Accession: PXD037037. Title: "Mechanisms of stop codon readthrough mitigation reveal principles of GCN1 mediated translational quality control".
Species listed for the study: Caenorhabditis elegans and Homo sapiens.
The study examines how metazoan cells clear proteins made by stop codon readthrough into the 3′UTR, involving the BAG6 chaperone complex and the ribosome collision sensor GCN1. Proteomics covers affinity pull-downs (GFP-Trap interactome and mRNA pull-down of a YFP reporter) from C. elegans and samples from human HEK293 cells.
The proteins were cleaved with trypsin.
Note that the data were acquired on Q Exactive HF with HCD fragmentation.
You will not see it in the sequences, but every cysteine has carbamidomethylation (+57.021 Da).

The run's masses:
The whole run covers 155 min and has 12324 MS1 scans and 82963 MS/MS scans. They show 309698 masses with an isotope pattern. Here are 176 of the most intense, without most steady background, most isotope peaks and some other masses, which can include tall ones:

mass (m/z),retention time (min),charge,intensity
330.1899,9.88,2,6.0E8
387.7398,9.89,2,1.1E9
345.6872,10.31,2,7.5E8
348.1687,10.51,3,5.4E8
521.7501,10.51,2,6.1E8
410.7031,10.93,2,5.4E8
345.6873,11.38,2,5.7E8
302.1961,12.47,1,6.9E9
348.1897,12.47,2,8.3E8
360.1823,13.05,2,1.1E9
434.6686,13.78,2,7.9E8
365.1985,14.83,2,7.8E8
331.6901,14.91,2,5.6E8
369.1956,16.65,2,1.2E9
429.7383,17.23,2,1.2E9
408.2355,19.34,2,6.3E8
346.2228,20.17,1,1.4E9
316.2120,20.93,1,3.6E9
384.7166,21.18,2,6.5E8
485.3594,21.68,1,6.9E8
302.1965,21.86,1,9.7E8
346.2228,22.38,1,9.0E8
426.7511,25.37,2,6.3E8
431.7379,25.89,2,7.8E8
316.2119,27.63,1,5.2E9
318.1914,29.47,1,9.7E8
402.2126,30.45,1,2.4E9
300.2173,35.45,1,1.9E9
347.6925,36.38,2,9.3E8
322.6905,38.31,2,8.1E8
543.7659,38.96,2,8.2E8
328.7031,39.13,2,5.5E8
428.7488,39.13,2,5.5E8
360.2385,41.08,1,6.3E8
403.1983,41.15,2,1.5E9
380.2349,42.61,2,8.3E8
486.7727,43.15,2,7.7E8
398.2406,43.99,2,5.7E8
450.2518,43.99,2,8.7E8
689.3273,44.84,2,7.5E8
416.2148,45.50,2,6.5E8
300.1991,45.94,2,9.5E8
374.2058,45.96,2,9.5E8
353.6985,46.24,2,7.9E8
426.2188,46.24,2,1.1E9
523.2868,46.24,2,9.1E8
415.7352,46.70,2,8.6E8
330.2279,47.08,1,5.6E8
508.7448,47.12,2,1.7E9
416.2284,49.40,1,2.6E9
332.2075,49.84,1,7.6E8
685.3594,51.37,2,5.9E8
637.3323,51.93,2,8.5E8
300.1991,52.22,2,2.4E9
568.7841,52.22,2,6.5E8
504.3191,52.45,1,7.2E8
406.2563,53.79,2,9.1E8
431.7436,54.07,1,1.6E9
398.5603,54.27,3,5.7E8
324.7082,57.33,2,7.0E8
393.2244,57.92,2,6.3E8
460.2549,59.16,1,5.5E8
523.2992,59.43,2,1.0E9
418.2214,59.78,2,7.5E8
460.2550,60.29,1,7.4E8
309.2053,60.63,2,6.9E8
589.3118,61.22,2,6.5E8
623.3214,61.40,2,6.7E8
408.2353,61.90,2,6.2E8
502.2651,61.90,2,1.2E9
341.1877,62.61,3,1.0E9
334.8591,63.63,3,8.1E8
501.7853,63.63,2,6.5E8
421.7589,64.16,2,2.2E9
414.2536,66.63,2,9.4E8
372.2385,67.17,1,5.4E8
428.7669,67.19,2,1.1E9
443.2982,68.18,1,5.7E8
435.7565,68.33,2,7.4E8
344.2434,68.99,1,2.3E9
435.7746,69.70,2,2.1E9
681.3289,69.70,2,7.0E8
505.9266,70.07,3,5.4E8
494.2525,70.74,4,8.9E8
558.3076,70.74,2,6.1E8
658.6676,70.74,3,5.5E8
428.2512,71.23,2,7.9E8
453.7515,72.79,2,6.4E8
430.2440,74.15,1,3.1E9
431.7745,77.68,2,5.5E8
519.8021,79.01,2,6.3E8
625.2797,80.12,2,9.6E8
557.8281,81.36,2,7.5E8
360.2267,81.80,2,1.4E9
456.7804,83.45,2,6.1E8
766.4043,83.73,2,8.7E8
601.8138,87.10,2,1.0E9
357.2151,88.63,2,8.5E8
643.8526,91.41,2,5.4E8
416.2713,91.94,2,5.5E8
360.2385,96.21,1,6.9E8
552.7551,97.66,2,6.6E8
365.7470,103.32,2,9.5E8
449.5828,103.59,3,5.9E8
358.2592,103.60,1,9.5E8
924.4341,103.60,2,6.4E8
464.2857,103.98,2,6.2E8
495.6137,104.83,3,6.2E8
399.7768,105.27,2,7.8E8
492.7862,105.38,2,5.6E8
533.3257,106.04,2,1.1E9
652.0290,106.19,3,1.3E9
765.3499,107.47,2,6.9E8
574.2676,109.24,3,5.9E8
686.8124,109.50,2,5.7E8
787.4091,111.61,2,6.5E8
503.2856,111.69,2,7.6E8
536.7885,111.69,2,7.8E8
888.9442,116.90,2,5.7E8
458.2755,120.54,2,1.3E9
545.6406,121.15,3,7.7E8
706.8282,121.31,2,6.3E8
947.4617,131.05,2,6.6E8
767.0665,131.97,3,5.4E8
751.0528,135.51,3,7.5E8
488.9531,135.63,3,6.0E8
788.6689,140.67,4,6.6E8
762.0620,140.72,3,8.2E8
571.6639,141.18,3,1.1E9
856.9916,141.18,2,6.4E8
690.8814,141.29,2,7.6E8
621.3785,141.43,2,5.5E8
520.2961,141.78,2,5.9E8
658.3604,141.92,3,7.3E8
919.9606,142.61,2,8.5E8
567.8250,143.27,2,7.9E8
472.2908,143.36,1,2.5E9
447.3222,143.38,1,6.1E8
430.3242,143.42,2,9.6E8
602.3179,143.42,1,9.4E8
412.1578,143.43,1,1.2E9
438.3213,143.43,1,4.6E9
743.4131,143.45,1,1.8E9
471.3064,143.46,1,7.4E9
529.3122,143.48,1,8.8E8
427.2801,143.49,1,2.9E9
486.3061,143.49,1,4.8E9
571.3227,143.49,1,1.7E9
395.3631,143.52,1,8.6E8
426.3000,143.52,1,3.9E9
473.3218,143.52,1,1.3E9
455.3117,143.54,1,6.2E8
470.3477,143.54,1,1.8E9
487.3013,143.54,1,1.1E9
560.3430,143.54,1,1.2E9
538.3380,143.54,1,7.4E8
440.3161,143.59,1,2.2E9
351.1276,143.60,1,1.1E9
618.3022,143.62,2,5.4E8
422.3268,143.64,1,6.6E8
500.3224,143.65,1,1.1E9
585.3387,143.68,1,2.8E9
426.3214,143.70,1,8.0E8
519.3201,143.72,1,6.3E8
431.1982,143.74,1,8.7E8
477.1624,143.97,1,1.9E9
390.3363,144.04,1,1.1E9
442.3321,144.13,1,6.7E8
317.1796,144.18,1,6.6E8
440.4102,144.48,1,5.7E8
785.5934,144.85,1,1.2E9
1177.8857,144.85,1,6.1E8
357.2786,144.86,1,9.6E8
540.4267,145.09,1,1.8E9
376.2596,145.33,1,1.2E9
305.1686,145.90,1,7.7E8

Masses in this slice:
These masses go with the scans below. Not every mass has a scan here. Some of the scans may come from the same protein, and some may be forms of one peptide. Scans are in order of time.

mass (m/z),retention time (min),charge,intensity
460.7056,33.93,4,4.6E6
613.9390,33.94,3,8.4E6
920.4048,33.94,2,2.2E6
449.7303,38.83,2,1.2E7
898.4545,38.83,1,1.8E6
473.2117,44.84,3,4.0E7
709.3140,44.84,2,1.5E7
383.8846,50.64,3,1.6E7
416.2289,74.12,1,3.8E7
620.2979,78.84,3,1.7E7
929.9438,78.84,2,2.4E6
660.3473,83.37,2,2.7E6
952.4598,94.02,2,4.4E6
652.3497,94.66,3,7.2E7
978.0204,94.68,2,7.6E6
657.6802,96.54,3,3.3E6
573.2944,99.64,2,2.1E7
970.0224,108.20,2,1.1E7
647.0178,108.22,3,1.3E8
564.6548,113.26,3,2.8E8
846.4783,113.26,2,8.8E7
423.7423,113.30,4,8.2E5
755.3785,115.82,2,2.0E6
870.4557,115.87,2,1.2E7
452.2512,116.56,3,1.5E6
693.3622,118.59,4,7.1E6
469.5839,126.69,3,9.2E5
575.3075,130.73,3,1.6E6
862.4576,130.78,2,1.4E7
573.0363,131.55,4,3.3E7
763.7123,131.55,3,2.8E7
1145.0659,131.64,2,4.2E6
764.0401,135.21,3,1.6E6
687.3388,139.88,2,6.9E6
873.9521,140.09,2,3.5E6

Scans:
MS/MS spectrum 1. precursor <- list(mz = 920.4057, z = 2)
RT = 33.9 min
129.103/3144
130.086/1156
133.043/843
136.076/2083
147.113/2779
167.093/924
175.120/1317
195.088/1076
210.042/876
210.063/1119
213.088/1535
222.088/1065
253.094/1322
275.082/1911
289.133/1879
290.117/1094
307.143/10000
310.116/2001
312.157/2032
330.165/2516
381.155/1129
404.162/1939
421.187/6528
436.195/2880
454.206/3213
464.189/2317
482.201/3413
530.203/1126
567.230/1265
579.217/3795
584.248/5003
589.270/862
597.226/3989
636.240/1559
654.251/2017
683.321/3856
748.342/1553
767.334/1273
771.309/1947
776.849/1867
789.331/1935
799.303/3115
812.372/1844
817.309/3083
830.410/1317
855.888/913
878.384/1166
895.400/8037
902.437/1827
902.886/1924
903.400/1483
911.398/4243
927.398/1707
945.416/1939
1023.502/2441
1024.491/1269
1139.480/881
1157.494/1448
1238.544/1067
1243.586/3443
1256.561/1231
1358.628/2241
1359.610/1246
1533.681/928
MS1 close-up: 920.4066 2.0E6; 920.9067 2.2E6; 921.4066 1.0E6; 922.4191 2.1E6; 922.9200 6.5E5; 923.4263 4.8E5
Peak annotations: 147.113 -> y(1) +K | 307.143 -> y(2) +C | 421.187 -> y(3) +N | 584.248 -> y(4) +Y | 683.321 -> y(5) +V | 895.400 -> y(7) +PD | 1023.502 -> y(8) +K | 1243.586 -> y(10) +GY | 1358.628 -> y(11) +D | 748.342 -> y(12)^2 +H | 776.849 -> y(13)^2 +G | 812.372 -> y(14)^2 +A | 855.888 -> y(15)^2 +S | 482.201 -> b(5) | 597.226 -> b(6) +D | 654.251 -> b(7) +G | 817.309 -> b(8) +Y | 945.416 -> b(9) +K | 1157.494 -> b(11) +PD | 1256.561 -> b(12) +V | 1533.681 -> b(14) +YN | 767.334 -> b(14)^2 | 129.103 -> y(1)-18 | 130.086 -> y(1)-17 | 289.133 -> y(2)-18 | 290.117 -> y(2)-17 | 404.162 -> y(3)-17 | 567.230 -> y(4)-17 | 878.384 -> y(7)-17 | 464.189 -> b(5)-18 | 579.217 -> b(6)-18 | 636.240 -> b(7)-18 | 799.303 -> b(8)-18 | 927.398 -> b(9)-18 | 1139.480 -> b(11)-18 | 1238.544 -> b(12)-18 | 454.206 -> a(5) | 911.398 -> p-18^2 | 167.093 -> GH-28 internal | 195.088 -> GH internal | 213.088 -> PD internal | 253.094 -> HD internal | 275.082 -> NC internal | 310.116 -> GHD internal | 312.157 -> PDV internal | 381.155 -> AGHD internal | 133.043 -> imm. C(cam) | 136.076 -> imm. Y
ID: ESAGHDGYKPDVYNCK (confidence 99%)

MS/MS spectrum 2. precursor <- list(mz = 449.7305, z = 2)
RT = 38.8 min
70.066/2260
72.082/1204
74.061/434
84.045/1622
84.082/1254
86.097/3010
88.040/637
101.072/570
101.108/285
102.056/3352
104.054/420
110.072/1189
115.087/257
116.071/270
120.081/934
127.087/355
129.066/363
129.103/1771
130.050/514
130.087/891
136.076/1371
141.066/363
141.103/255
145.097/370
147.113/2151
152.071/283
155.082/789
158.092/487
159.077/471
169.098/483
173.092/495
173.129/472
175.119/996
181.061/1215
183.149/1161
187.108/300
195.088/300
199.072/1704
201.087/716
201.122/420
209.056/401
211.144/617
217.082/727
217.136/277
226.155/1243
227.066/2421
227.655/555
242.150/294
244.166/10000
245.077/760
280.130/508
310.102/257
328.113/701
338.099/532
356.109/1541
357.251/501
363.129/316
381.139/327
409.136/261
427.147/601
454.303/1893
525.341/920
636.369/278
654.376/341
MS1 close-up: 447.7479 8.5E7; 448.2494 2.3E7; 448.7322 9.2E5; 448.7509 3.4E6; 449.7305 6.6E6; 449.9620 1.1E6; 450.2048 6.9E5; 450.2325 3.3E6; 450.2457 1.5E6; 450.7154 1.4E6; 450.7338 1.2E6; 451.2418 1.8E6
Peak annotations: 147.113 -> y(1) +K | 244.166 -> y(2) +P | 357.251 -> y(3) +L | 454.303 -> y(4) +P | 227.655 -> y(4)^2 | 525.341 -> y(5) +A | 245.077 -> b(2) +ED | 129.103 -> y(1)-18 | 130.087 -> y(1)-17 | 226.155 -> y(2)-18 | 636.369 -> y(6)-18 | 227.066 -> b(2)-18 | 356.109 -> b(3)-18 | 427.147 -> b(4)-18 | 102.056 -> a(1) | 217.082 -> a(2) | 141.103 -> AP-28 internal | 169.098 -> AP internal | 173.092 -> EA-28 internal | 183.149 -> PL-28 internal | 201.087 -> EA internal | 211.144 -> PL internal | 70.066 -> imm. P | 84.045 -> imm. E-18 | 84.082 -> imm. K-17 | 86.097 -> imm. L/I | 88.040 -> imm. D | 101.108 -> imm. K
ID: EDEAPLPK (confidence 99%)

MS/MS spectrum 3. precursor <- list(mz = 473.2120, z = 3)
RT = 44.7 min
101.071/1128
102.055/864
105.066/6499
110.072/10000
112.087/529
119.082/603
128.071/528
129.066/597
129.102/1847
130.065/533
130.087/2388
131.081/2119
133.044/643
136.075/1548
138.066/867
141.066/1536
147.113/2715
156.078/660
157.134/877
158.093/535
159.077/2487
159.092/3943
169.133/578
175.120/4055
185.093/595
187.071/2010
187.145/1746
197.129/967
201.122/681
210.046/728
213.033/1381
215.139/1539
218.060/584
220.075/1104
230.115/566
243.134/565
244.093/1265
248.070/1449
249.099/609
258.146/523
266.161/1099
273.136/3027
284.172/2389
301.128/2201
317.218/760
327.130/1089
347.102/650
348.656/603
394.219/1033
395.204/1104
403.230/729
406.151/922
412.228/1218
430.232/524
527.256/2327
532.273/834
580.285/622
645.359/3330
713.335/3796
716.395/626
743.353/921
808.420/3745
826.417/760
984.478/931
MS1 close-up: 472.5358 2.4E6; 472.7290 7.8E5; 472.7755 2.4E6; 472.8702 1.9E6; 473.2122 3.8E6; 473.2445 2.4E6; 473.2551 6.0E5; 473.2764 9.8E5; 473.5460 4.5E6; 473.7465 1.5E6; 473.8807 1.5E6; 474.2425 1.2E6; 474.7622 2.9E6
Peak annotations: 147.113 -> y(1) +K | 284.172 -> y(2) +H | 412.228 -> y(3) +Q | 527.256 -> y(4) +D | 713.335 -> y(5) +W | 826.417 -> y(6) +I | 248.070 -> b(2) +SC | 129.102 -> y(1)-18 | 130.087 -> y(1)-17 | 266.161 -> y(2)-18 | 394.219 -> y(3)-18 | 395.204 -> y(3)-17 | 348.656 -> y(5)-17^2 | 220.075 -> a(2) | 244.093 -> GEG internal | 347.102 -> CGE internal | 101.071 -> imm. Q | 102.055 -> imm. E | 110.072 -> imm. H | 133.044 -> imm. C(cam) | 159.092 -> imm. W
ID: SCGEGTIWDQHK (confidence 99%)

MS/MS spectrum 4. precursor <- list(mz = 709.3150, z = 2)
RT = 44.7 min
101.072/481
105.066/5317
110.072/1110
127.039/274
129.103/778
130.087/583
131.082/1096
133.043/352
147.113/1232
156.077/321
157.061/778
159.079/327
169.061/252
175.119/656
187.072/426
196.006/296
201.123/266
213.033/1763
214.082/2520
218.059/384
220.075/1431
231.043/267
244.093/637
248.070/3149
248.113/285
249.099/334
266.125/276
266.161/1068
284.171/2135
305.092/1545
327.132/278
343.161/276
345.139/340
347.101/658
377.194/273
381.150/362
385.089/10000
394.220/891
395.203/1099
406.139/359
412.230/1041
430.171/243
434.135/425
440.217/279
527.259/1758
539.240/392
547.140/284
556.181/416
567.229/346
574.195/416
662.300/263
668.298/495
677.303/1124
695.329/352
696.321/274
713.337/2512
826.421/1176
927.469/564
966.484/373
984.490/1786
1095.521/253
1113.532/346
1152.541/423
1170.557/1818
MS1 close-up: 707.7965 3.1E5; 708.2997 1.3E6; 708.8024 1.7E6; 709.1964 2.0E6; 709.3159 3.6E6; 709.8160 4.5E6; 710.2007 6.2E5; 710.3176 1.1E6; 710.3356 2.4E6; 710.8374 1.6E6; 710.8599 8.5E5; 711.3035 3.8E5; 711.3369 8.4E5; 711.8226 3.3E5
Same neutral mass as scan 3, at another charge and at about the same time. Recurring here: scan 3's b(2), y(1), y(2), y(3), y(4), y(5) and y(6).
Peak annotations: 147.113 -> y(1) +K | 284.171 -> y(2) +H | 412.230 -> y(3) +Q | 527.259 -> y(4) +D | 713.337 -> y(5) +W | 826.421 -> y(6) +I | 927.469 -> y(7) +T | 984.490 -> y(8) +G | 1113.532 -> y(9) +E | 1170.557 -> y(10) +G | 248.070 -> b(2) +SC | 305.092 -> b(3) +G | 434.135 -> b(4) +E | 129.103 -> y(1)-18 | 130.087 -> y(1)-17 | 266.161 -> y(2)-18 | 394.220 -> y(3)-18 | 395.203 -> y(3)-17 | 695.329 -> y(5)-18 | 966.484 -> y(8)-18 | 1095.521 -> y(9)-18 | 1152.541 -> y(10)-18 | 574.195 -> b(6)-18 | 220.075 -> a(2) | 406.139 -> a(4) | 169.061 -> GE-18 internal | 187.072 -> GE internal | 218.059 -> CG internal | 244.093 -> DQ internal | 266.125 -> QH internal | 345.139 -> GEGT internal | 347.101 -> CGE internal | 381.150 -> DQH internal | 430.171 -> WDQ internal | 567.229 -> WDQH internal | 101.072 -> imm. Q | 110.072 -> imm. H | 133.043 -> imm. C(cam)
ID: SCGEGTIWDQHK (confidence 99%)

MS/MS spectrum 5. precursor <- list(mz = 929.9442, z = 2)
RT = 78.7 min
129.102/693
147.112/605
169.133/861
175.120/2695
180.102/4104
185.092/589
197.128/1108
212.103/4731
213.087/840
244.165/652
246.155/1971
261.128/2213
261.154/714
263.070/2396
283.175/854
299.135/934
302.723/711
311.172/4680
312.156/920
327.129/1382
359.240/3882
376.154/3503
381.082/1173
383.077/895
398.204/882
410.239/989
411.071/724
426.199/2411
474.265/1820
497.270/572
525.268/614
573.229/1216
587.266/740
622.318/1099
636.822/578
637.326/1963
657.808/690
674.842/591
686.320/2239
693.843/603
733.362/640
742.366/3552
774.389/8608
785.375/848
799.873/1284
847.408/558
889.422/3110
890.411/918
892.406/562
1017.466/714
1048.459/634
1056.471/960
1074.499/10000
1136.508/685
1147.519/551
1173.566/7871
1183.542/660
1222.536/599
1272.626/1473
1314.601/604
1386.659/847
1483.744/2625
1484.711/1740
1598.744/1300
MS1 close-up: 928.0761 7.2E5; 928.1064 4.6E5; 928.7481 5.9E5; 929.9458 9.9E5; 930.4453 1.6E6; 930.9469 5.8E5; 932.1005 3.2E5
Peak annotations: 175.120 -> y(1) +R | 246.155 -> y(2) +A | 359.240 -> y(3) +I | 474.265 -> y(4) +D | 637.326 -> y(5) +Y | 774.389 -> y(6) +H | 889.422 -> y(7) +N[Deamidated] | 1017.466 -> y(8) +Q | 1074.499 -> y(9) +G | 1173.566 -> y(10) +V | 1272.626 -> y(11) +V | 636.822 -> y(11)^2 | 1386.659 -> y(12) +N | 693.843 -> y(12)^2 | 1483.744 -> y(13) +P | 742.366 -> y(13)^2 | 1598.744 -> y(14) +D | 799.873 -> y(14)^2 | 261.128 -> b(2) +IM[Oxidation] | 376.154 -> b(3) +D | 686.320 -> b(6) +PNV | 785.375 -> b(7) +V | 1222.536 -> b(11) | 1056.471 -> y(9)-18 | 733.362 -> y(13)-18^2 | 197.128 -> b(2)-64 | 312.156 -> b(3)-64 | 622.318 -> b(6)-64 | 185.092 -> DP-28 internal | 212.103 -> PN internal | 213.087 -> DP internal | 263.070 -> M[Oxidation]D internal | 311.172 -> PNV internal | 327.129 -> DPN internal | 410.239 -> PNVV internal | 426.199 -> DPNV internal
ID: IM[Oxidation]DPNVVGQN[Deamidated]HYDIAR (confidence 98%)

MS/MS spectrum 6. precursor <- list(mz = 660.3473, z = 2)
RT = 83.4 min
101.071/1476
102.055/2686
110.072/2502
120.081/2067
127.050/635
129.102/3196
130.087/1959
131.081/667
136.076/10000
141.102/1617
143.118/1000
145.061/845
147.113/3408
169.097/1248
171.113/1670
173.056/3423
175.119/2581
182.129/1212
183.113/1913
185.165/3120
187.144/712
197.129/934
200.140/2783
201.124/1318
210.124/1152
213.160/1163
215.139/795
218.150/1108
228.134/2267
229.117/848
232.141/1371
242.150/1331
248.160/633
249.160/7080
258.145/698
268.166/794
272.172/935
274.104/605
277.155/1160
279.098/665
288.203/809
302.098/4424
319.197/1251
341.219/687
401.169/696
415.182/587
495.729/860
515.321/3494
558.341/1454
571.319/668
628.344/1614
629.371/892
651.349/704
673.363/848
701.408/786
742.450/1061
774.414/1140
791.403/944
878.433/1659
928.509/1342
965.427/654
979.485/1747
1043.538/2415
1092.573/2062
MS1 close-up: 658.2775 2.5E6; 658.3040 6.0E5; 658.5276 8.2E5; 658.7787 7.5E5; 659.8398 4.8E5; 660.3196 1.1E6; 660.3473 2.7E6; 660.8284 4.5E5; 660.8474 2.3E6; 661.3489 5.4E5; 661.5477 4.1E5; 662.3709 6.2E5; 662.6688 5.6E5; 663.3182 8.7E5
Peak annotations: 147.113 -> y(1) +K | 248.160 -> y(2) +T | 319.197 -> y(3) +A | 515.321 -> y(5) +PV | 742.450 -> y(7) +LN | 928.509 -> y(9) +GE | 1043.538 -> y(10) +D | 277.155 -> b(2) +LY | 129.102 -> y(1)-18 | 130.087 -> y(1)-17 | 249.160 -> a(2) | 268.166 -> PVA internal | 302.098 -> DGE internal | 415.182 -> DGEL internal | 102.055 -> imm. E | 136.076 -> imm. Y
ID: LYDGELNPVATK (confidence 99%)

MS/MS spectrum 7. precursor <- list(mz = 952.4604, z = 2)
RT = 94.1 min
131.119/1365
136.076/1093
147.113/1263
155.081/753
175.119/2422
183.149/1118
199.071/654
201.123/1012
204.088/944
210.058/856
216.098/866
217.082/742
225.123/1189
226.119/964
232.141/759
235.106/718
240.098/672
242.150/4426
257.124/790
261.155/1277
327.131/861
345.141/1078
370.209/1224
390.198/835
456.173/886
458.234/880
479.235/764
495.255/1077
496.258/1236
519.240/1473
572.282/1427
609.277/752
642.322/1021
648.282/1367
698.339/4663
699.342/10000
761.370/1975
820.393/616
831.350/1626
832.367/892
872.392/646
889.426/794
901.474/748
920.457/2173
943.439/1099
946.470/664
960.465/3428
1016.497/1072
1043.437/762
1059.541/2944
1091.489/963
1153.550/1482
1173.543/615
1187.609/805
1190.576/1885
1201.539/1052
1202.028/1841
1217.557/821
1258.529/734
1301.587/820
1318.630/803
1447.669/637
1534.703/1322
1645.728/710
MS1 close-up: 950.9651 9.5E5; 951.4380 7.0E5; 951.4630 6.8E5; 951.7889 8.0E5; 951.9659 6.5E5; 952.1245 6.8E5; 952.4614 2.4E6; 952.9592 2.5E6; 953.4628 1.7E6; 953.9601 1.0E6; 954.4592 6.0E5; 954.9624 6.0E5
Peak annotations: 147.113 -> y(1) +K | 261.155 -> y(2) +N | 390.198 -> y(3) +E | 519.240 -> y(4) +E | 648.282 -> y(5) +E | 761.370 -> y(6) +L | 889.426 -> y(7) +Q | 960.465 -> y(8) +A | 1059.541 -> y(9) +V | 1190.576 -> y(10) +M | 1318.630 -> y(11) +Q | 1447.669 -> y(12) +E | 1534.703 -> y(13) +S | 242.150 -> b(2) +LQ | 370.209 -> b(3) +Q | 872.392 -> y(7)-17 | 1173.543 -> y(10)-17 | 1645.728 -> y(14)-17 | 225.123 -> b(2)-17 | 327.131 -> QSE-18 internal | 345.141 -> QSE internal
ID: LQQSEQMVAQLEEENK (confidence 99%)

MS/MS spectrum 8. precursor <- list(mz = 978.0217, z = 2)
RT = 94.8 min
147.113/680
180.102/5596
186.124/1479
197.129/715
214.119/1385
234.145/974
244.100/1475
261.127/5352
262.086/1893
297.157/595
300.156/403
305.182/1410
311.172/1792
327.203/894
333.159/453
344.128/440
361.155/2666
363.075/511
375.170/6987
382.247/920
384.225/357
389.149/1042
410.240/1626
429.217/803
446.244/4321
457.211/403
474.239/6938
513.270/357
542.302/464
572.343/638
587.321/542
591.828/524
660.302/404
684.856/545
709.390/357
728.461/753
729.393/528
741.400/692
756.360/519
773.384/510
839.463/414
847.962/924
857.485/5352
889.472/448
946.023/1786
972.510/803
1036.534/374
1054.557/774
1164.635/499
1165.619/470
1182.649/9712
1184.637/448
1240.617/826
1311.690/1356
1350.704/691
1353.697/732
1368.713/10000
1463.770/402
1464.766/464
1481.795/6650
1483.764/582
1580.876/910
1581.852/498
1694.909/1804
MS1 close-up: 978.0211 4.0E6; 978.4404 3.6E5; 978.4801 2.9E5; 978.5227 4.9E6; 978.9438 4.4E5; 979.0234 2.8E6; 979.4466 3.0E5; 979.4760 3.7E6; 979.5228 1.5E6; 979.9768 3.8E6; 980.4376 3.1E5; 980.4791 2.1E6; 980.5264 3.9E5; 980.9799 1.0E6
Peak annotations: 147.113 -> y(1) +K | 234.145 -> y(2) +S | 305.182 -> y(3) +A | 572.343 -> y(6) +GPI | 857.485 -> y(8) +ER | 972.510 -> y(9) +D | 1182.649 -> y(11) +PI | 591.828 -> y(11)^2 | 1311.690 -> y(12) +E | 1368.713 -> y(13) +G | 684.856 -> y(13)^2 | 1481.795 -> y(14) +I | 741.400 -> y(14)^2 | 1580.876 -> y(15) +V | 1694.909 -> y(16) +N | 847.962 -> y(16)^2 | 261.127 -> b(2) +IM[Oxidation] | 375.170 -> b(3) +N | 474.239 -> b(4) +V | 587.321 -> b(5) +I | 773.384 -> b(7) +GE | 1164.635 -> y(11)-18 | 1165.619 -> y(11)-17 | 1350.704 -> y(13)-18 | 1464.766 -> y(14)-17 | 197.129 -> b(2)-64 | 311.172 -> b(3)-64 | 410.240 -> b(4)-64 | 457.211 -> b(4)-17 | 709.390 -> b(7)-64 | 756.360 -> b(7)-17 | 446.244 -> a(4) | 946.023 -> p-64^2 | 186.124 -> NV-28 internal | 214.119 -> NV internal | 262.086 -> M[Oxidation]N internal | 300.156 -> IGE internal | 327.203 -> NVI internal | 361.155 -> M[Oxidation]NV internal | 384.225 -> NVIG internal
ID: IM[Oxidation]NVIGEPIDERGPIASK (confidence 99%)

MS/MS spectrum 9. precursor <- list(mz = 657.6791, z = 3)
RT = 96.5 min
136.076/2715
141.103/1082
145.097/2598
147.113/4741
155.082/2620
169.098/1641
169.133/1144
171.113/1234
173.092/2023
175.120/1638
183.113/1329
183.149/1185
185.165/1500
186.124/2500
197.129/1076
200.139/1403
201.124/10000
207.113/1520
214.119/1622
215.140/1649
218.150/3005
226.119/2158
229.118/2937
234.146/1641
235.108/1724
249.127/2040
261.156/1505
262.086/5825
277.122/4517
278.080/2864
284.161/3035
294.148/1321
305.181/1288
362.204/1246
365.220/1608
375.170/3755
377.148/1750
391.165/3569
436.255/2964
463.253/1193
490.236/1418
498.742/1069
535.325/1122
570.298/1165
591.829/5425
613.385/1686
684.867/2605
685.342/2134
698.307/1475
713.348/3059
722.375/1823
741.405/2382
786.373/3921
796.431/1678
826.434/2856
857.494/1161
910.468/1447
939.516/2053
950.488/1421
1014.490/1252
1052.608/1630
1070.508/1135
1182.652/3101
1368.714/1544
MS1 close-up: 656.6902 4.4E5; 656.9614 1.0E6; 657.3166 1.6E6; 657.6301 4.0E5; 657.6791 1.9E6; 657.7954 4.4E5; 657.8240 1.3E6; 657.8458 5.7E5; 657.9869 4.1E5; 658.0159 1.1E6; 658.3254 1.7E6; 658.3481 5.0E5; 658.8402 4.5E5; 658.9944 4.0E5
Relative to scan 8, the neutral mass is about 15.99 Da heavier. Shared peaks include that scan's y(2), y(3), y(8), y(11), y(11)^2, y(13), y(13)^2 and y(14)^2. Shifted by that mass: that scan's b(2) to 277.122, b(3) to 391.165, b(4) to 490.236.
Peak annotations: 147.113 -> y(1) +K | 234.146 -> y(2) +S | 305.181 -> y(3) +A | 857.494 -> y(8) | 1182.652 -> y(11) +PID | 591.829 -> y(11)^2 | 1368.714 -> y(13) +GE | 684.867 -> y(13)^2 | 741.405 -> y(14)^2 +I | 277.122 -> b(2) +IM[Dioxidation] | 391.165 -> b(3) +N | 490.236 -> b(4) +V | 201.124 -> y(4)-17^2 | 249.127 -> a(2) | 377.148 -> M[Dioxidation]NV internal
ID: IM[Dioxidation]NVIGEPIDERGPIASK (confidence 85%) / anything else (confidence 15%)

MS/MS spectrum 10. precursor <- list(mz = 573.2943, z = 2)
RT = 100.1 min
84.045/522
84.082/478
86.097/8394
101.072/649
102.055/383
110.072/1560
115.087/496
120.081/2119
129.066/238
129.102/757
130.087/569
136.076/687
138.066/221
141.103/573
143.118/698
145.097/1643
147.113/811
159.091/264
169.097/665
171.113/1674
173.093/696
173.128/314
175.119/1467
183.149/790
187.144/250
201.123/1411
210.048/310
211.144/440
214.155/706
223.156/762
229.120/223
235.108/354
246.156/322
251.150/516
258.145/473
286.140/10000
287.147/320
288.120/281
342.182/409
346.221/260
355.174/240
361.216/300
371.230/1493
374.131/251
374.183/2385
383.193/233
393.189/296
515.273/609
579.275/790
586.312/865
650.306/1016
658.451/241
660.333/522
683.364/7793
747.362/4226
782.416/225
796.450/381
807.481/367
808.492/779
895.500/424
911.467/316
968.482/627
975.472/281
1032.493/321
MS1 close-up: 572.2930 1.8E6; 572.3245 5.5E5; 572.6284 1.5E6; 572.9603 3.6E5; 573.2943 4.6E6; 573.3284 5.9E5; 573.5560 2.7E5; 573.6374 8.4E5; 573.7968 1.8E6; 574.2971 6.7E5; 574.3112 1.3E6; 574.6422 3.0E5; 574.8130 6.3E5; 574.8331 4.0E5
Peak annotations: 175.119 -> y(1) +R | 246.156 -> y(2) +A | 393.189 -> y(3) +M[Oxidation] | 579.275 -> y(4) +W | 650.306 -> y(5) +A | 747.362 -> y(6) +P | 374.183 -> y(6)^2 | 975.472 -> y(8) +DL | 1032.493 -> y(9) +G | 171.113 -> b(2) +LG | 286.140 -> b(3) +D | 515.273 -> y(4)-64 | 586.312 -> y(5)-64 | 683.364 -> y(6)-64 | 342.182 -> y(6)-64^2 | 796.450 -> y(7)-64 | 911.467 -> y(8)-64 | 143.118 -> a(2) | 258.145 -> a(3) | 141.103 -> PA-28 internal | 169.097 -> PA internal | 183.149 -> LP-28 internal | 201.123 -> DL-28 internal | 211.144 -> LP internal | 229.120 -> DL internal | 355.174 -> PAW internal | 383.193 -> GDLP internal | 86.097 -> imm. L/I | 159.091 -> imm. W
ID: LGDLPAWM[Oxidation]AR (confidence 99%)

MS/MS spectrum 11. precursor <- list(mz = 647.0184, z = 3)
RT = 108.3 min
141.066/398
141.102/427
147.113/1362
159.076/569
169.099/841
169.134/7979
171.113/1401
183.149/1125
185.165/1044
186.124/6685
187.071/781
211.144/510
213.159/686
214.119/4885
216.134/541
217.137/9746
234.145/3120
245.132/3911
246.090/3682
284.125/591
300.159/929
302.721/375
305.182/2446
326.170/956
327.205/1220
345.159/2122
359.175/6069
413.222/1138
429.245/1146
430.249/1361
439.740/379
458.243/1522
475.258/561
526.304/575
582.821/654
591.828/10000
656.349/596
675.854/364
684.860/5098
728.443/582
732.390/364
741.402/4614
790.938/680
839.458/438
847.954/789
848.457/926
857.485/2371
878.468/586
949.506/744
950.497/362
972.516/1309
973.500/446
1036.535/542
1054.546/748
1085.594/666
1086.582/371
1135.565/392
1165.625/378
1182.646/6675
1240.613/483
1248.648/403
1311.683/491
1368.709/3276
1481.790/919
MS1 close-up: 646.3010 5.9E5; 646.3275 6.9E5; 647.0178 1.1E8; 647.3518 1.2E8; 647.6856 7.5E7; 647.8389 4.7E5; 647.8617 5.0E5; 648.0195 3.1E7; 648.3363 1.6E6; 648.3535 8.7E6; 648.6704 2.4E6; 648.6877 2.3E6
Against scan 8, the neutral mass is about 16.00 Da lighter. The peaks in common include scan 8's y(11), y(11)^2, y(12), y(13), y(13)^2, y(14), y(14)^2 and y(16)^2. Moved by the same mass: scan 8's b(2) to 245.132, b(3) to 359.175, b(4) to 458.243.
Peak annotations: 147.113 -> y(1) +K | 234.145 -> y(2) +S | 305.182 -> y(3) +A | 728.443 -> y(7) | 857.485 -> y(8) +E | 429.245 -> y(8)^2 | 972.516 -> y(9) +D | 1085.594 -> y(10) +I | 1182.646 -> y(11) +P | 591.828 -> y(11)^2 | 1311.683 -> y(12) +E | 656.349 -> y(12)^2 | 1368.709 -> y(13) +G | 684.860 -> y(13)^2 | 1481.790 -> y(14) +I | 741.402 -> y(14)^2 | 790.938 -> y(15)^2 +V | 847.954 -> y(16)^2 +N | 245.132 -> b(2) +IM | 359.175 -> b(3) +N | 458.243 -> b(4) +V | 216.134 -> y(2)-18 | 1165.625 -> y(11)-17 | 582.821 -> y(11)-18^2 | 675.854 -> y(13)-18^2 | 732.390 -> y(14)-18^2 | 950.497 -> b(9)-17 | 217.137 -> a(2) | 430.249 -> a(4) | 141.066 -> AS-18 internal | 159.076 -> AS internal | 171.113 -> IG internal | 183.149 -> PI-28 internal | 185.165 -> VI-28 internal | 186.124 -> NV-28 internal | 187.071 -> GE internal | 211.144 -> PI internal | 213.159 -> VI internal | 214.119 -> NV internal | 246.090 -> MN internal | 284.125 -> GEP internal | 326.170 -> PID internal | 327.205 -> NVI internal | 345.159 -> MNV internal | 848.457 -> y(16)^2 M+1
ID: IMNVIGEPIDERGPIASK (confidence 99%)

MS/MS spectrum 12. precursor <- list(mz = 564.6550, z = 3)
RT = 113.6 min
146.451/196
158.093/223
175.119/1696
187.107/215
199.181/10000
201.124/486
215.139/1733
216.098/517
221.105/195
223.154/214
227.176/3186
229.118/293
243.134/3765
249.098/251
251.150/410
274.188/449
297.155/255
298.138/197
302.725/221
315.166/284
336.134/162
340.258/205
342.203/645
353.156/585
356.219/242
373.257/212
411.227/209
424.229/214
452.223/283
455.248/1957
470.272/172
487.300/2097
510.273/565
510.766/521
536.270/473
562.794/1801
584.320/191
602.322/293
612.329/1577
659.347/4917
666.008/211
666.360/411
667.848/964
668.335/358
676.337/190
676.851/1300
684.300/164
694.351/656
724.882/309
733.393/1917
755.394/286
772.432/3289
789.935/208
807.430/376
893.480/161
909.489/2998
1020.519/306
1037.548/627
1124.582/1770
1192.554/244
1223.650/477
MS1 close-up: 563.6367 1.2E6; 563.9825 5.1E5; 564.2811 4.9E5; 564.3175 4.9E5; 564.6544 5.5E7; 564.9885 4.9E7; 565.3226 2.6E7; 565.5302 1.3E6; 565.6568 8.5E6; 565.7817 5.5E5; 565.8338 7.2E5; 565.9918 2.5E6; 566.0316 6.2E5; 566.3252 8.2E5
Peak annotations: 175.119 -> y(1) +R | 274.188 -> y(2) +V | 373.257 -> y(3) +V | 487.300 -> y(4) +N | 602.322 -> y(5) +D | 659.347 -> y(6) +G | 772.432 -> y(7) +L | 909.489 -> y(8) +H | 455.248 -> y(8)^2 | 1037.548 -> y(9) +Q | 1124.582 -> y(10) +S | 562.794 -> y(10)^2 | 1223.650 -> y(11) +V | 612.329 -> y(11)^2 | 676.851 -> y(12)^2 +E | 733.393 -> y(13)^2 +L | 789.935 -> y(14)^2 +I | 227.176 -> b(2) +LI | 340.258 -> b(3) +L | 158.093 -> y(1)-17 | 470.272 -> y(4)-17 | 584.320 -> y(5)-18 | 1020.519 -> y(9)-17 | 510.273 -> y(9)-18^2 | 510.766 -> y(9)-17^2 | 667.848 -> y(12)-18^2 | 668.335 -> y(12)-17^2 | 724.882 -> y(13)-17^2 | 199.181 -> a(2) | 187.107 -> VS internal | 201.124 -> EV-28 internal | 215.139 -> LE-28 internal | 216.098 -> SQ internal | 223.154 -> HL-28 internal | 229.118 -> EV internal | 243.134 -> LE internal | 251.150 -> HL internal | 297.155 -> VSQ-18 internal | 315.166 -> VSQ internal | 342.203 -> LEV internal | 353.156 -> SQH internal | 356.219 -> ILE internal | 452.223 -> VSQH internal
ID: LILEVSQHLGDNVVR (confidence 99%)

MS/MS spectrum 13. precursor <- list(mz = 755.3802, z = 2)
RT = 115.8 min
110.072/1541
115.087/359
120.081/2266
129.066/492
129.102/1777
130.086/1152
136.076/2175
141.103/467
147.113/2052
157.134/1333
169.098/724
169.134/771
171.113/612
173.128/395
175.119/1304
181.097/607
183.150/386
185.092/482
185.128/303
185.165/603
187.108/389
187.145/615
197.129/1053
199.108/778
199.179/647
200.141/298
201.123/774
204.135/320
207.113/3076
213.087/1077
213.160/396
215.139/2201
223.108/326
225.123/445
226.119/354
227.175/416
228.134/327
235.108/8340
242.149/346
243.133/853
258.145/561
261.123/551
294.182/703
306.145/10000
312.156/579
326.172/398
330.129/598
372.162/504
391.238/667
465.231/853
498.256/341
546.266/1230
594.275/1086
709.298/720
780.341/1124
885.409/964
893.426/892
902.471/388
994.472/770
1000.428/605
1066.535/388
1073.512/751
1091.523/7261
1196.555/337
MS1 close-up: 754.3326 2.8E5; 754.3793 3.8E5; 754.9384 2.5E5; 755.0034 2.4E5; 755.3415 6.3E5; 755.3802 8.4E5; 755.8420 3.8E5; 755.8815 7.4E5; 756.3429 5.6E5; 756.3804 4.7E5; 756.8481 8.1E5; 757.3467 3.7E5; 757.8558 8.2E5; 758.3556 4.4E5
Peak annotations: 147.113 -> y(1) +K | 465.231 -> y(5) | 594.275 -> y(6) +E | 709.298 -> y(7) +D | 780.341 -> y(8) +A | 893.426 -> y(9) +L | 994.472 -> y(10) +T | 1091.523 -> y(11) +P | 546.266 -> y(11)^2 | 235.108 -> b(2) +SF | 306.145 -> b(3) +A | 129.102 -> y(1)-18 | 130.086 -> y(1)-17 | 1073.512 -> y(11)-18 | 207.113 -> a(2) | 157.134 -> AI-28 internal | 171.113 -> PT-28 internal | 181.097 -> PT-18 internal | 185.128 -> AI internal | 187.145 -> TL-28 internal | 197.129 -> TL-18 internal | 199.108 -> PT internal | 215.139 -> TL internal | 498.256 -> PTLAD internal | 120.081 -> imm. F
ID: SFAIPTLADEGSSSK (confidence 99%)

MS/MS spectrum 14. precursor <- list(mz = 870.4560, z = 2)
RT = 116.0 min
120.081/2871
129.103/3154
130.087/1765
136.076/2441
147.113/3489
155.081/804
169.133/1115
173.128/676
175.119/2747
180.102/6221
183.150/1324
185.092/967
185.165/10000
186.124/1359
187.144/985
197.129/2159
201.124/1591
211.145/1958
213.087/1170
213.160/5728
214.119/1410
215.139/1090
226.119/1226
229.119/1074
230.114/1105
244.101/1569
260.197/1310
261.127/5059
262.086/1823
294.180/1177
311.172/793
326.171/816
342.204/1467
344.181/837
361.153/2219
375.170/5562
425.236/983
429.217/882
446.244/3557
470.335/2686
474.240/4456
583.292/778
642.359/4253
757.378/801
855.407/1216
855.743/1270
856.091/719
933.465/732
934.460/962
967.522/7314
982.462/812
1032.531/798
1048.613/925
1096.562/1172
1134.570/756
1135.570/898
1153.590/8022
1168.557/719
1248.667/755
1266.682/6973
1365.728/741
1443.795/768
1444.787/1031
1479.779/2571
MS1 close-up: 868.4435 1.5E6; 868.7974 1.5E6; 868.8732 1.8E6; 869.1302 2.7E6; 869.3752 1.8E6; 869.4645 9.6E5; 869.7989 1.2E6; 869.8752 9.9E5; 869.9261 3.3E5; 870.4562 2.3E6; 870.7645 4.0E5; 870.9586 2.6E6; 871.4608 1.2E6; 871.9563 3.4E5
Compared with scan 8, the neutral mass is about 215.13 Da lighter. The peaks in common include that scan's b(2), b(3) and b(4). Moved by the same mass: scan 8's y(8) to 642.359 (y(6) here), y(9) to 757.378 (y(7) here), y(11) to 967.522 (y(9) here), y(12) to 1096.562 (y(10) here), y(13) to 1153.590 (y(11) here).
Peak annotations: 642.359 -> y(6) | 757.378 -> y(7) +D | 967.522 -> y(9) +PI | 1096.562 -> y(10) +E | 1153.590 -> y(11) +G | 1266.682 -> y(12) +I | 1365.728 -> y(13) +V | 1479.779 -> y(14) +N | 261.127 -> b(2) +IM[Oxidation] | 375.170 -> b(3) +N | 474.240 -> b(4) +V | 1135.570 -> y(11)-18 | 1248.667 -> y(12)-18 | 197.129 -> b(2)-64 | 311.172 -> b(3)-64 | 446.244 -> a(4) | 326.171 -> PID internal | 361.153 -> M[Oxidation]NV internal
ID: IM[Oxidation]NVIGEPIDERGPIA (confidence 99%)

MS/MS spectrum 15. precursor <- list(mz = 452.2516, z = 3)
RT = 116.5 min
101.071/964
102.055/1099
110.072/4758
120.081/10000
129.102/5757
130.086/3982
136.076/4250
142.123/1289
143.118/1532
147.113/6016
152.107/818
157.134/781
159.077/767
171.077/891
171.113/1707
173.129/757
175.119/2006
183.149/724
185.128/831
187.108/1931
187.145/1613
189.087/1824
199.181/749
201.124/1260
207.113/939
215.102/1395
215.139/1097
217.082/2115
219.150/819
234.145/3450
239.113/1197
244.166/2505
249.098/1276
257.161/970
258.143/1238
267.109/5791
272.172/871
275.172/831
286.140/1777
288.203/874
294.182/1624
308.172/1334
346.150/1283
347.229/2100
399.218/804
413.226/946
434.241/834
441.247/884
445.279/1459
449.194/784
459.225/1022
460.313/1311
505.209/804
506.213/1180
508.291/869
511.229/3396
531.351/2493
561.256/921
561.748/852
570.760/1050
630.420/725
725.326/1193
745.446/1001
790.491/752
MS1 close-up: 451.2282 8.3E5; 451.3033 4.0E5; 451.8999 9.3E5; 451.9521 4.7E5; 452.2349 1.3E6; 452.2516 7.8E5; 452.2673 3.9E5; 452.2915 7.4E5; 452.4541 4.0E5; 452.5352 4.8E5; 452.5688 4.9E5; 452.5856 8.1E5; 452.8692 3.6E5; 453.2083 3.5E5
Peak annotations: 147.113 -> y(1) +K | 234.145 -> y(2) +S | 347.229 -> y(3) +L | 460.313 -> y(4) +L | 531.351 -> y(5) +A | 630.420 -> y(6) +V | 745.446 -> y(7) +D | 267.109 -> b(2) +HE | 511.229 -> b(4) +PF | 725.326 -> b(6) +VD | 129.102 -> y(1)-18 | 130.086 -> y(1)-17 | 249.098 -> b(2)-18 | 346.150 -> b(3)-18 | 239.113 -> a(2) | 143.118 -> VA-28 internal | 157.134 -> AL-28 internal | 171.113 -> VA internal | 173.129 -> LS-28 internal | 185.128 -> AL internal | 187.108 -> VD-28 internal | 201.124 -> LS internal | 215.102 -> VD internal | 286.140 -> DVA internal | 459.225 -> PFVD internal | 102.055 -> imm. E | 110.072 -> imm. H | 120.081 -> imm. F
ID: HEPFVDVALLSK (confidence 99%)

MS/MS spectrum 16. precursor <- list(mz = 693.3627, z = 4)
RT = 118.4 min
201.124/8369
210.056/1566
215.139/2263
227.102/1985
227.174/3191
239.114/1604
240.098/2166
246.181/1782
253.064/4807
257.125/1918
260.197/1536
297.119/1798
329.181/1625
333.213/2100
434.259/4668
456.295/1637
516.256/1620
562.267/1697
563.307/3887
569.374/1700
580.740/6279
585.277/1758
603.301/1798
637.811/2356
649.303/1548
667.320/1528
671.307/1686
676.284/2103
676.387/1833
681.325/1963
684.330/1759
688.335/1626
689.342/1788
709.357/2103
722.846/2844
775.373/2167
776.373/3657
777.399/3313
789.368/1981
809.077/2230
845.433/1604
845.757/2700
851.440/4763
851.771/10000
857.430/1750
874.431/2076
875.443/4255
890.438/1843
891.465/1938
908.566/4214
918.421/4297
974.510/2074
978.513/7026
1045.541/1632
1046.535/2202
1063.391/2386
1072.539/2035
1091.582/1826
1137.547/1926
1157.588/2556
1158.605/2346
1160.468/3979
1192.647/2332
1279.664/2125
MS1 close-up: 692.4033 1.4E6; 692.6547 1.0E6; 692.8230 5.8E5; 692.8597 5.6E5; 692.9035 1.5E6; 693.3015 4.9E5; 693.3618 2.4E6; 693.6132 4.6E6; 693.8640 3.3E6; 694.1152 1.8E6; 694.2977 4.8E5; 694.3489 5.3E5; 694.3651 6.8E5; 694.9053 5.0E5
Peak annotations: 246.181 -> y(2) +VK | 333.213 -> y(3) +S | 434.259 -> y(4) +T | 563.307 -> y(5) +E | 676.387 -> y(6) +L | 891.465 -> y(8) +NT | 978.513 -> y(9) +S | 1091.582 -> y(10) +I | 1192.647 -> y(11) +T | 1279.664 -> y(12) +S | 1072.539 -> y(19)^2 | 1157.588 -> y(21)^2 +GL | 857.430 -> y(23)^3 +QQ | 201.124 -> b(2) +TV | 329.181 -> b(3) +Q | 875.443 -> b(24)^3
ID: TVQQGLEALREEHSTISNTLETSVK (confidence 99%)

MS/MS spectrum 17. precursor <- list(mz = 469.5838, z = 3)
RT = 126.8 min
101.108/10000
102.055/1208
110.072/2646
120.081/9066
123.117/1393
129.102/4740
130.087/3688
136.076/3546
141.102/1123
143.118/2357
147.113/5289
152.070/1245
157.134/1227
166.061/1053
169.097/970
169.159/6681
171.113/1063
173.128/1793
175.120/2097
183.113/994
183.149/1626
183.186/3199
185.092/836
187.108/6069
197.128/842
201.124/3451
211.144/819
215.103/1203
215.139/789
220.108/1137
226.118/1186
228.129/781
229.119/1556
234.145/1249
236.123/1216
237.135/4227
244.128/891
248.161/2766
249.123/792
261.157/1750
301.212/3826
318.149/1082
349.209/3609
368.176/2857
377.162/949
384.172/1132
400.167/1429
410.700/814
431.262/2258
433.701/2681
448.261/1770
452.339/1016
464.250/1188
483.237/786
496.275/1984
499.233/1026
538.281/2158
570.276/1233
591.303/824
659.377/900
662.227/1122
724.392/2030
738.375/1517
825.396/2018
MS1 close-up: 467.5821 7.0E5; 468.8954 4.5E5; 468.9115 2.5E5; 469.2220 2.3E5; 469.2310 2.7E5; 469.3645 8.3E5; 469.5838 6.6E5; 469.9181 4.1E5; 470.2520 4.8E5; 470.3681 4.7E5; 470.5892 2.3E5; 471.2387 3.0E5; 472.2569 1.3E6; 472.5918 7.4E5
Peak annotations: 147.113 -> y(1) +K | 248.161 -> y(2) +T | 349.209 -> y(3) +T | 496.275 -> y(4) +F | 724.392 -> y(6) +DI | 237.135 -> b(2) +VH | 400.167 -> b(3) +M[Dioxidation] | 499.233 -> b(4) +V | 570.276 -> b(5) +A | 129.102 -> y(1)-18 | 130.087 -> y(1)-17 | 101.108 -> imm. K | 110.072 -> imm. H | 120.081 -> imm. F
ID: VHM[Dioxidation]VAIDIFTTK (confidence 85%) / anything else (confidence 15%)

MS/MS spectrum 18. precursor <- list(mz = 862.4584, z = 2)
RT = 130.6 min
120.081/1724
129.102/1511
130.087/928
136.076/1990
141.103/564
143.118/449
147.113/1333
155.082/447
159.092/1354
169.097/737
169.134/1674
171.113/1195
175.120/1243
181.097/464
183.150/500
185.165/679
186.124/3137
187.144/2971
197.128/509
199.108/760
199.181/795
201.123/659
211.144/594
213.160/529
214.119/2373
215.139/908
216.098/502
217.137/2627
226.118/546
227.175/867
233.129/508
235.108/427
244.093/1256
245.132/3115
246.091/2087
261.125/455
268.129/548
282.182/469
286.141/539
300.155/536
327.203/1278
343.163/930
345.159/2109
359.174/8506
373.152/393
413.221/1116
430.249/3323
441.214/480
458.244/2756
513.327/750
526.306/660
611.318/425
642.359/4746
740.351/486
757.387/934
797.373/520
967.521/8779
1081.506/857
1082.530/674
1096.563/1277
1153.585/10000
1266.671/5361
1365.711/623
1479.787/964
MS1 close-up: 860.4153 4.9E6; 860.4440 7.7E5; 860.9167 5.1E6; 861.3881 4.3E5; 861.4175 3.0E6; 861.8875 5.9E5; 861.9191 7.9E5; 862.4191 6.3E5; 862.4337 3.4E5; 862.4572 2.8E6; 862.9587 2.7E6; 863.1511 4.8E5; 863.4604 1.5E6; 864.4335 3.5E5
Compared with scan 14, this peptide measures about 16.00 Da lighter. The peaks in common include that scan's y(6), y(10), y(11), y(12) and y(14). Shifted by that mass: that scan's b(2) to 245.132, b(3) to 359.174, b(4) to 458.244.
Peak annotations: 642.359 -> y(6) | 1096.563 -> y(10) | 1153.585 -> y(11) +G | 1266.671 -> y(12) +I | 1479.787 -> y(14) +NV | 245.132 -> b(2) +IM | 359.174 -> b(3) +N | 458.244 -> b(4) +V | 757.387 -> b(7) +IGE | 967.521 -> b(9) +PI | 282.182 -> y(3)-18 | 441.214 -> b(4)-17 | 611.318 -> b(6)-17 | 217.137 -> a(2) | 430.249 -> a(4) | 143.118 -> IG-28 internal | 155.082 -> GP internal | 171.113 -> IG internal | 183.150 -> PI-28 internal | 185.165 -> VI-28 internal | 186.124 -> NV-28 internal | 211.144 -> PI internal | 213.160 -> VI internal | 214.119 -> NV internal | 246.091 -> MN internal | 300.155 -> IGE internal | 327.203 -> NVI internal | 345.159 -> MNV internal
ID: IMNVIGEPIDERGPIA (confidence 99%)

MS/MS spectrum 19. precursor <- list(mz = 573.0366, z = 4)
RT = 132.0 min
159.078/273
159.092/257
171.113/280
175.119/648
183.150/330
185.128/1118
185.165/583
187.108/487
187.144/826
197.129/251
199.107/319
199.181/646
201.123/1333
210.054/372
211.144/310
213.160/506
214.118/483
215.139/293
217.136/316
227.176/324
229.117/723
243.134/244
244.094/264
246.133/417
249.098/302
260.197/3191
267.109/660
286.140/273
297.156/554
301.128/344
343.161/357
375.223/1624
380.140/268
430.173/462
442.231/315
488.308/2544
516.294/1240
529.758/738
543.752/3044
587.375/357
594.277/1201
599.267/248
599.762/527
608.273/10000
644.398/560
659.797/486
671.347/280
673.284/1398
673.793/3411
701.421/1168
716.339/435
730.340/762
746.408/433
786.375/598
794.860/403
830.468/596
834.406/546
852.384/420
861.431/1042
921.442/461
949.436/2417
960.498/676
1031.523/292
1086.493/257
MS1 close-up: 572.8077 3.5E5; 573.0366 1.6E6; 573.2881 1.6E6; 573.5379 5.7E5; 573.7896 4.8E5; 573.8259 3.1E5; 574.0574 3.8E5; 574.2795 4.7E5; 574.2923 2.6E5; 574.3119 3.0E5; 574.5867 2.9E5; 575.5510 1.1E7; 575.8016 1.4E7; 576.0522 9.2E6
Peak annotations: 260.197 -> y(2) +LK | 375.223 -> y(3) +D | 488.308 -> y(4) +I | 587.375 -> y(5) +V | 644.398 -> y(6) +G | 701.421 -> y(7) +G | 830.468 -> y(8) +E | 673.284 -> b(6) | 786.375 -> b(7) +L | 949.436 -> b(8) +Y | 1086.493 -> b(9) +H | 543.752 -> b(9)^2 | 608.273 -> b(10)^2 +E | 673.793 -> b(11)^2 +M | 730.340 -> b(12)^2 +I | 794.860 -> b(13)^2 +E | 599.267 -> b(10)-18^2 | 599.762 -> b(10)-17^2 | 921.442 -> a(8) | 185.165 -> VI-28 internal | 201.123 -> DL-28 internal | 213.160 -> VI internal | 214.118 -> GGV internal | 215.139 -> IE-28 internal | 229.117 -> DL internal | 243.134 -> IE internal | 244.094 -> EGG internal | 249.098 -> HE-18 internal | 267.109 -> HE internal | 301.128 -> YH internal | 343.161 -> NDL internal | 430.173 -> YHE internal
ID: TREGNDLYHEMIEGGVIDLK (confidence 99%)

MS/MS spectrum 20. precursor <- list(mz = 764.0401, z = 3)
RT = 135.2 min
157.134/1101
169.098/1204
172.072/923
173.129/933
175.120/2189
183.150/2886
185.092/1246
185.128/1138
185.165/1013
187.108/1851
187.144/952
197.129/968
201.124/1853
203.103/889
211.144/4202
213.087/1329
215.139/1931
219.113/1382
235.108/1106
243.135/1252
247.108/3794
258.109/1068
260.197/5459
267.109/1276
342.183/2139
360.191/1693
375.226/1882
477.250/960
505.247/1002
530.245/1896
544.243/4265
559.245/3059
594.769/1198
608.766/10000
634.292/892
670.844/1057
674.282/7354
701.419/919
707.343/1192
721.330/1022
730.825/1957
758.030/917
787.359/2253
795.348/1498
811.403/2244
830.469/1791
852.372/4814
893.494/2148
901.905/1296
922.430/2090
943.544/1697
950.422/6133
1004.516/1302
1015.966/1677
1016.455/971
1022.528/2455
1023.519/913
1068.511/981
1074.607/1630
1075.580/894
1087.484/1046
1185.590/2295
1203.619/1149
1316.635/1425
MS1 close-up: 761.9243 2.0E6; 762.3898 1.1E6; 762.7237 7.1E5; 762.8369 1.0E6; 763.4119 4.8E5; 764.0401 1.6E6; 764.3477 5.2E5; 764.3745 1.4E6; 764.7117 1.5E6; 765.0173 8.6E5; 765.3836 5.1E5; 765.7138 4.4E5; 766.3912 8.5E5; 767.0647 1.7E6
Compared with scan 19, this peptide measures about 0.98 Da heavier. Shared peaks include that scan's y(2), y(3), y(7) and y(8). Moved by the same mass, divided by the ion's charge: that scan's b(7) to 787.359, b(8) to 950.422, b(9) to 1087.484, b(9)^2 to 544.243, b(10)^2 to 608.766.
Peak annotations: 260.197 -> y(2) +LK | 375.226 -> y(3) +D | 701.419 -> y(7) | 830.469 -> y(8) +E | 943.544 -> y(9) +I | 1203.619 -> y(11) +EM | 670.844 -> y(12)^2 +H | 559.245 -> b(5) | 674.282 -> b(6) +D | 787.359 -> b(7) +L | 950.422 -> b(8) +Y | 1087.484 -> b(9) +H | 544.243 -> b(9)^2 | 608.766 -> b(10)^2 +E | 730.825 -> b(12)^2 +MI | 795.348 -> b(13)^2 +E | 852.372 -> b(15)^2 +GG | 901.905 -> b(16)^2 +V | 1015.966 -> b(18)^2 +ID | 922.430 -> a(8) | 758.030 -> p-18^3 | 215.139 -> IE-28 internal | 243.135 -> IE internal | 267.109 -> HE internal
ID: TREGN[Deamidated]DLYHEMIEGGVIDLK (confidence 90%)

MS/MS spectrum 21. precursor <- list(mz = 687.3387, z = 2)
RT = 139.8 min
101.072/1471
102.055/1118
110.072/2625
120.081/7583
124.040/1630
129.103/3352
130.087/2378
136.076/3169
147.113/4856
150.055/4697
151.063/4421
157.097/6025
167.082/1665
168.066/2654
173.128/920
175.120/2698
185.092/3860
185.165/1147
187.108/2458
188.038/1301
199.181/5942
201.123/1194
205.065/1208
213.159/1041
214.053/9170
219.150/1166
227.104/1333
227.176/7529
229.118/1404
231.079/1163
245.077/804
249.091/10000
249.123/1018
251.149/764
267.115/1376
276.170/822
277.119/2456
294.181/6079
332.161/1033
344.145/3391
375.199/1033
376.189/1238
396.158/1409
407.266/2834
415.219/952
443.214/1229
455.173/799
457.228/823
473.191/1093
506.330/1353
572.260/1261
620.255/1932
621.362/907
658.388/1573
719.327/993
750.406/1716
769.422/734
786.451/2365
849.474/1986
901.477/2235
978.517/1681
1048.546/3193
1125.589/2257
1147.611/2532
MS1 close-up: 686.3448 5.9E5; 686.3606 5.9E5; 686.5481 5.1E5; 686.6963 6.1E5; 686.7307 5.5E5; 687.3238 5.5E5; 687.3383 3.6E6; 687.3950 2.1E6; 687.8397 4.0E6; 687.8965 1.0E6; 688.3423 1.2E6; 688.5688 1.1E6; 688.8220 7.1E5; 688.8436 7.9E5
Peak annotations: 147.113 -> y(1) +K | 294.181 -> y(2) +F | 407.266 -> y(3) +I | 506.330 -> y(4) +V | 621.362 -> y(5) +D | 750.406 -> y(6) +E | 849.474 -> y(7) +V | 978.517 -> y(8) +E | 1125.589 -> y(9) +F | 249.091 -> b(2) +TM[Oxidation] | 396.158 -> b(3) +F | 129.103 -> y(1)-18 | 130.087 -> y(1)-17 | 276.170 -> y(2)-18 | 185.092 -> b(2)-64 | 231.079 -> b(2)-18 | 332.161 -> b(3)-64 | 344.145 -> VED internal | 376.189 -> FEV internal | 443.214 -> VEDV internal | 457.228 -> EDVI internal | 473.191 -> EVED internal | 102.055 -> imm. E | 120.081 -> imm. F
ID: TM[Oxidation]FEVEDVIFK (confidence 99%)

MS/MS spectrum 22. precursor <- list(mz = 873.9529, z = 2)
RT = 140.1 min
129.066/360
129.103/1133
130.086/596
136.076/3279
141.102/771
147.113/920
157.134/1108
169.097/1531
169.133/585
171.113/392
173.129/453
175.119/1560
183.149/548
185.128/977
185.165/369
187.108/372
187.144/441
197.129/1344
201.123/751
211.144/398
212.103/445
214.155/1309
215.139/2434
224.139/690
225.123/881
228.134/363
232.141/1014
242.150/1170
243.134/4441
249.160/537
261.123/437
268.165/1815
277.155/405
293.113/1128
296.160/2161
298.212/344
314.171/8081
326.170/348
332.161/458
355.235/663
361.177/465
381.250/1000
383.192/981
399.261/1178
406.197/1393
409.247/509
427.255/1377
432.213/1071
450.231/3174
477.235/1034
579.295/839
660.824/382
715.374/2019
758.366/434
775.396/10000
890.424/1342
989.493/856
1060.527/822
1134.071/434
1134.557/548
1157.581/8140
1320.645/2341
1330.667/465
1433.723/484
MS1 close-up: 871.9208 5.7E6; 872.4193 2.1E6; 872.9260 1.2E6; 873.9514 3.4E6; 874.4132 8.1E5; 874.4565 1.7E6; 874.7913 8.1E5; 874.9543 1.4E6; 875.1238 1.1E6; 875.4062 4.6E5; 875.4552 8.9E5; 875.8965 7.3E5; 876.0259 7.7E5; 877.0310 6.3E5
Peak annotations: 175.119 -> y(1) +R | 450.231 -> y(4) +STS | 775.396 -> y(7) +PLD | 890.424 -> y(8) +D | 989.493 -> y(9) +V | 1060.527 -> y(10) +A | 1157.581 -> y(11) +P | 579.295 -> y(11)^2 | 1320.645 -> y(12) +Y | 660.824 -> y(12)^2 | 1433.723 -> y(13) +I | 243.134 -> b(2) +EL | 314.171 -> b(3) +A | 427.255 -> b(4) +I | 758.366 -> y(7)-17 | 225.123 -> b(2)-18 | 296.160 -> b(3)-18 | 409.247 -> b(4)-18 | 215.139 -> a(2) | 399.261 -> a(4) | 141.102 -> PA-28 internal | 157.134 -> LA-28 internal | 169.097 -> PA internal | 171.113 -> AV internal | 183.149 -> PL-28 internal | 185.128 -> LA internal | 211.144 -> PL internal | 249.160 -> IY-28 internal | 261.123 -> YP internal | 268.165 -> PAV internal | 277.155 -> IY internal | 298.212 -> LAI internal | 326.170 -> DPL internal | 332.161 -> YPA internal | 383.192 -> PAVD internal | 136.076 -> imm. Y
ID: ELAIYPAVDPLDSTSR (confidence 99%)

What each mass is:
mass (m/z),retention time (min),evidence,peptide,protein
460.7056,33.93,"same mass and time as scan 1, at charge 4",ESAGHDGYKPDVYNCK,ule-1
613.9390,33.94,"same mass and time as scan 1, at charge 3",ESAGHDGYKPDVYNCK,ule-1
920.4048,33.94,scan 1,ESAGHDGYKPDVYNCK,ule-1
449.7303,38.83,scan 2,EDEAPLPK,klc-2
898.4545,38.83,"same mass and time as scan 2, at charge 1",EDEAPLPK,klc-2
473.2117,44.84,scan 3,SCGEGTIWDQHK,ule-1
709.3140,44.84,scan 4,SCGEGTIWDQHK,ule-1
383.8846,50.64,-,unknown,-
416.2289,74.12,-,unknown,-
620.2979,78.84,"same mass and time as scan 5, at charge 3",IM[Oxidation]DPNVVGQN[Deamidated]HYDIAR,atp-2
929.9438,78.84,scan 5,IM[Oxidation]DPNVVGQN[Deamidated]HYDIAR,atp-2
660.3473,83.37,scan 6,LYDGELNPVATK,apd-3
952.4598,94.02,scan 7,LQQSEQMVAQLEEENK,klc-2
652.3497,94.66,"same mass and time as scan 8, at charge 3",IM[Oxidation]NVIGEPIDERGPIASK,atp-2
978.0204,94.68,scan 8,IM[Oxidation]NVIGEPIDERGPIASK,atp-2
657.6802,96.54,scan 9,IM[Dioxidation]NVIGEPIDERGPIASK,atp-2
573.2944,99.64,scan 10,LGDLPAWM[Oxidation]AR,R53.4
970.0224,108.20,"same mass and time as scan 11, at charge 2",IMNVIGEPIDERGPIASK,atp-2
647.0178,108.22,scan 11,IMNVIGEPIDERGPIASK,atp-2
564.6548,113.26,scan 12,LILEVSQHLGDNVVR,atp-2
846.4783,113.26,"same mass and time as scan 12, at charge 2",LILEVSQHLGDNVVR,atp-2
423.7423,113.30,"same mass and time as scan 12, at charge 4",LILEVSQHLGDNVVR,atp-2
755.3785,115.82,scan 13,SFAIPTLADEGSSSK,emb-27
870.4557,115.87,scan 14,IM[Oxidation]NVIGEPIDERGPIA,atp-2
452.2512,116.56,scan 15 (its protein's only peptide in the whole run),HEPFVDVALLSK,ctr-9 (rests on one peptide)
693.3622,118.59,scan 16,TVQQGLEALREEHSTISNTLETSVK,klc-2
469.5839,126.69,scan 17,VHM[Dioxidation]VAIDIFTTK,iff-1
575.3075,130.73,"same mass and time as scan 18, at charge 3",IMNVIGEPIDERGPIA,atp-2
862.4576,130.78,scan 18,IMNVIGEPIDERGPIA,atp-2
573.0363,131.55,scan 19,TREGNDLYHEMIEGGVIDLK,atp-2
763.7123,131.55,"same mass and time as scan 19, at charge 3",TREGNDLYHEMIEGGVIDLK,atp-2
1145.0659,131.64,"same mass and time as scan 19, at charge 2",TREGNDLYHEMIEGGVIDLK,atp-2
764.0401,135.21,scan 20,TREGN[Deamidated]DLYHEMIEGGVIDLK,atp-2
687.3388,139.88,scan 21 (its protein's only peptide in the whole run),TM[Oxidation]FEVEDVIFK,Uncharacterized protein (Q20525) (rests on one peptide)
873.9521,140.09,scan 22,ELAIYPAVDPLDSTSR,atp-2

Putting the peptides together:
- Scans 1, 3 and 4: 2 peptides of Chitin-binding type-2 domain-containing protein (ule-1, O01780). These scans cover residues 158-173 and 187-198 of its 235 residues.
- Scans 2, 7 and 16: 3 peptides of Kinesin light chain (klc-2, P46822). These scans cover residues 15-39, 43-50 and 115-130 of its 540 residues.
- Scans 5, 8, 9, 11, 12, 14, 18, 19, 20 and 22: 6 peptides of ATP synthase subunit beta, mitochondrial (atp-2, P46561). These scans cover residues 104-118, 153-170, 249-268 and 400-431 of its 538 residues.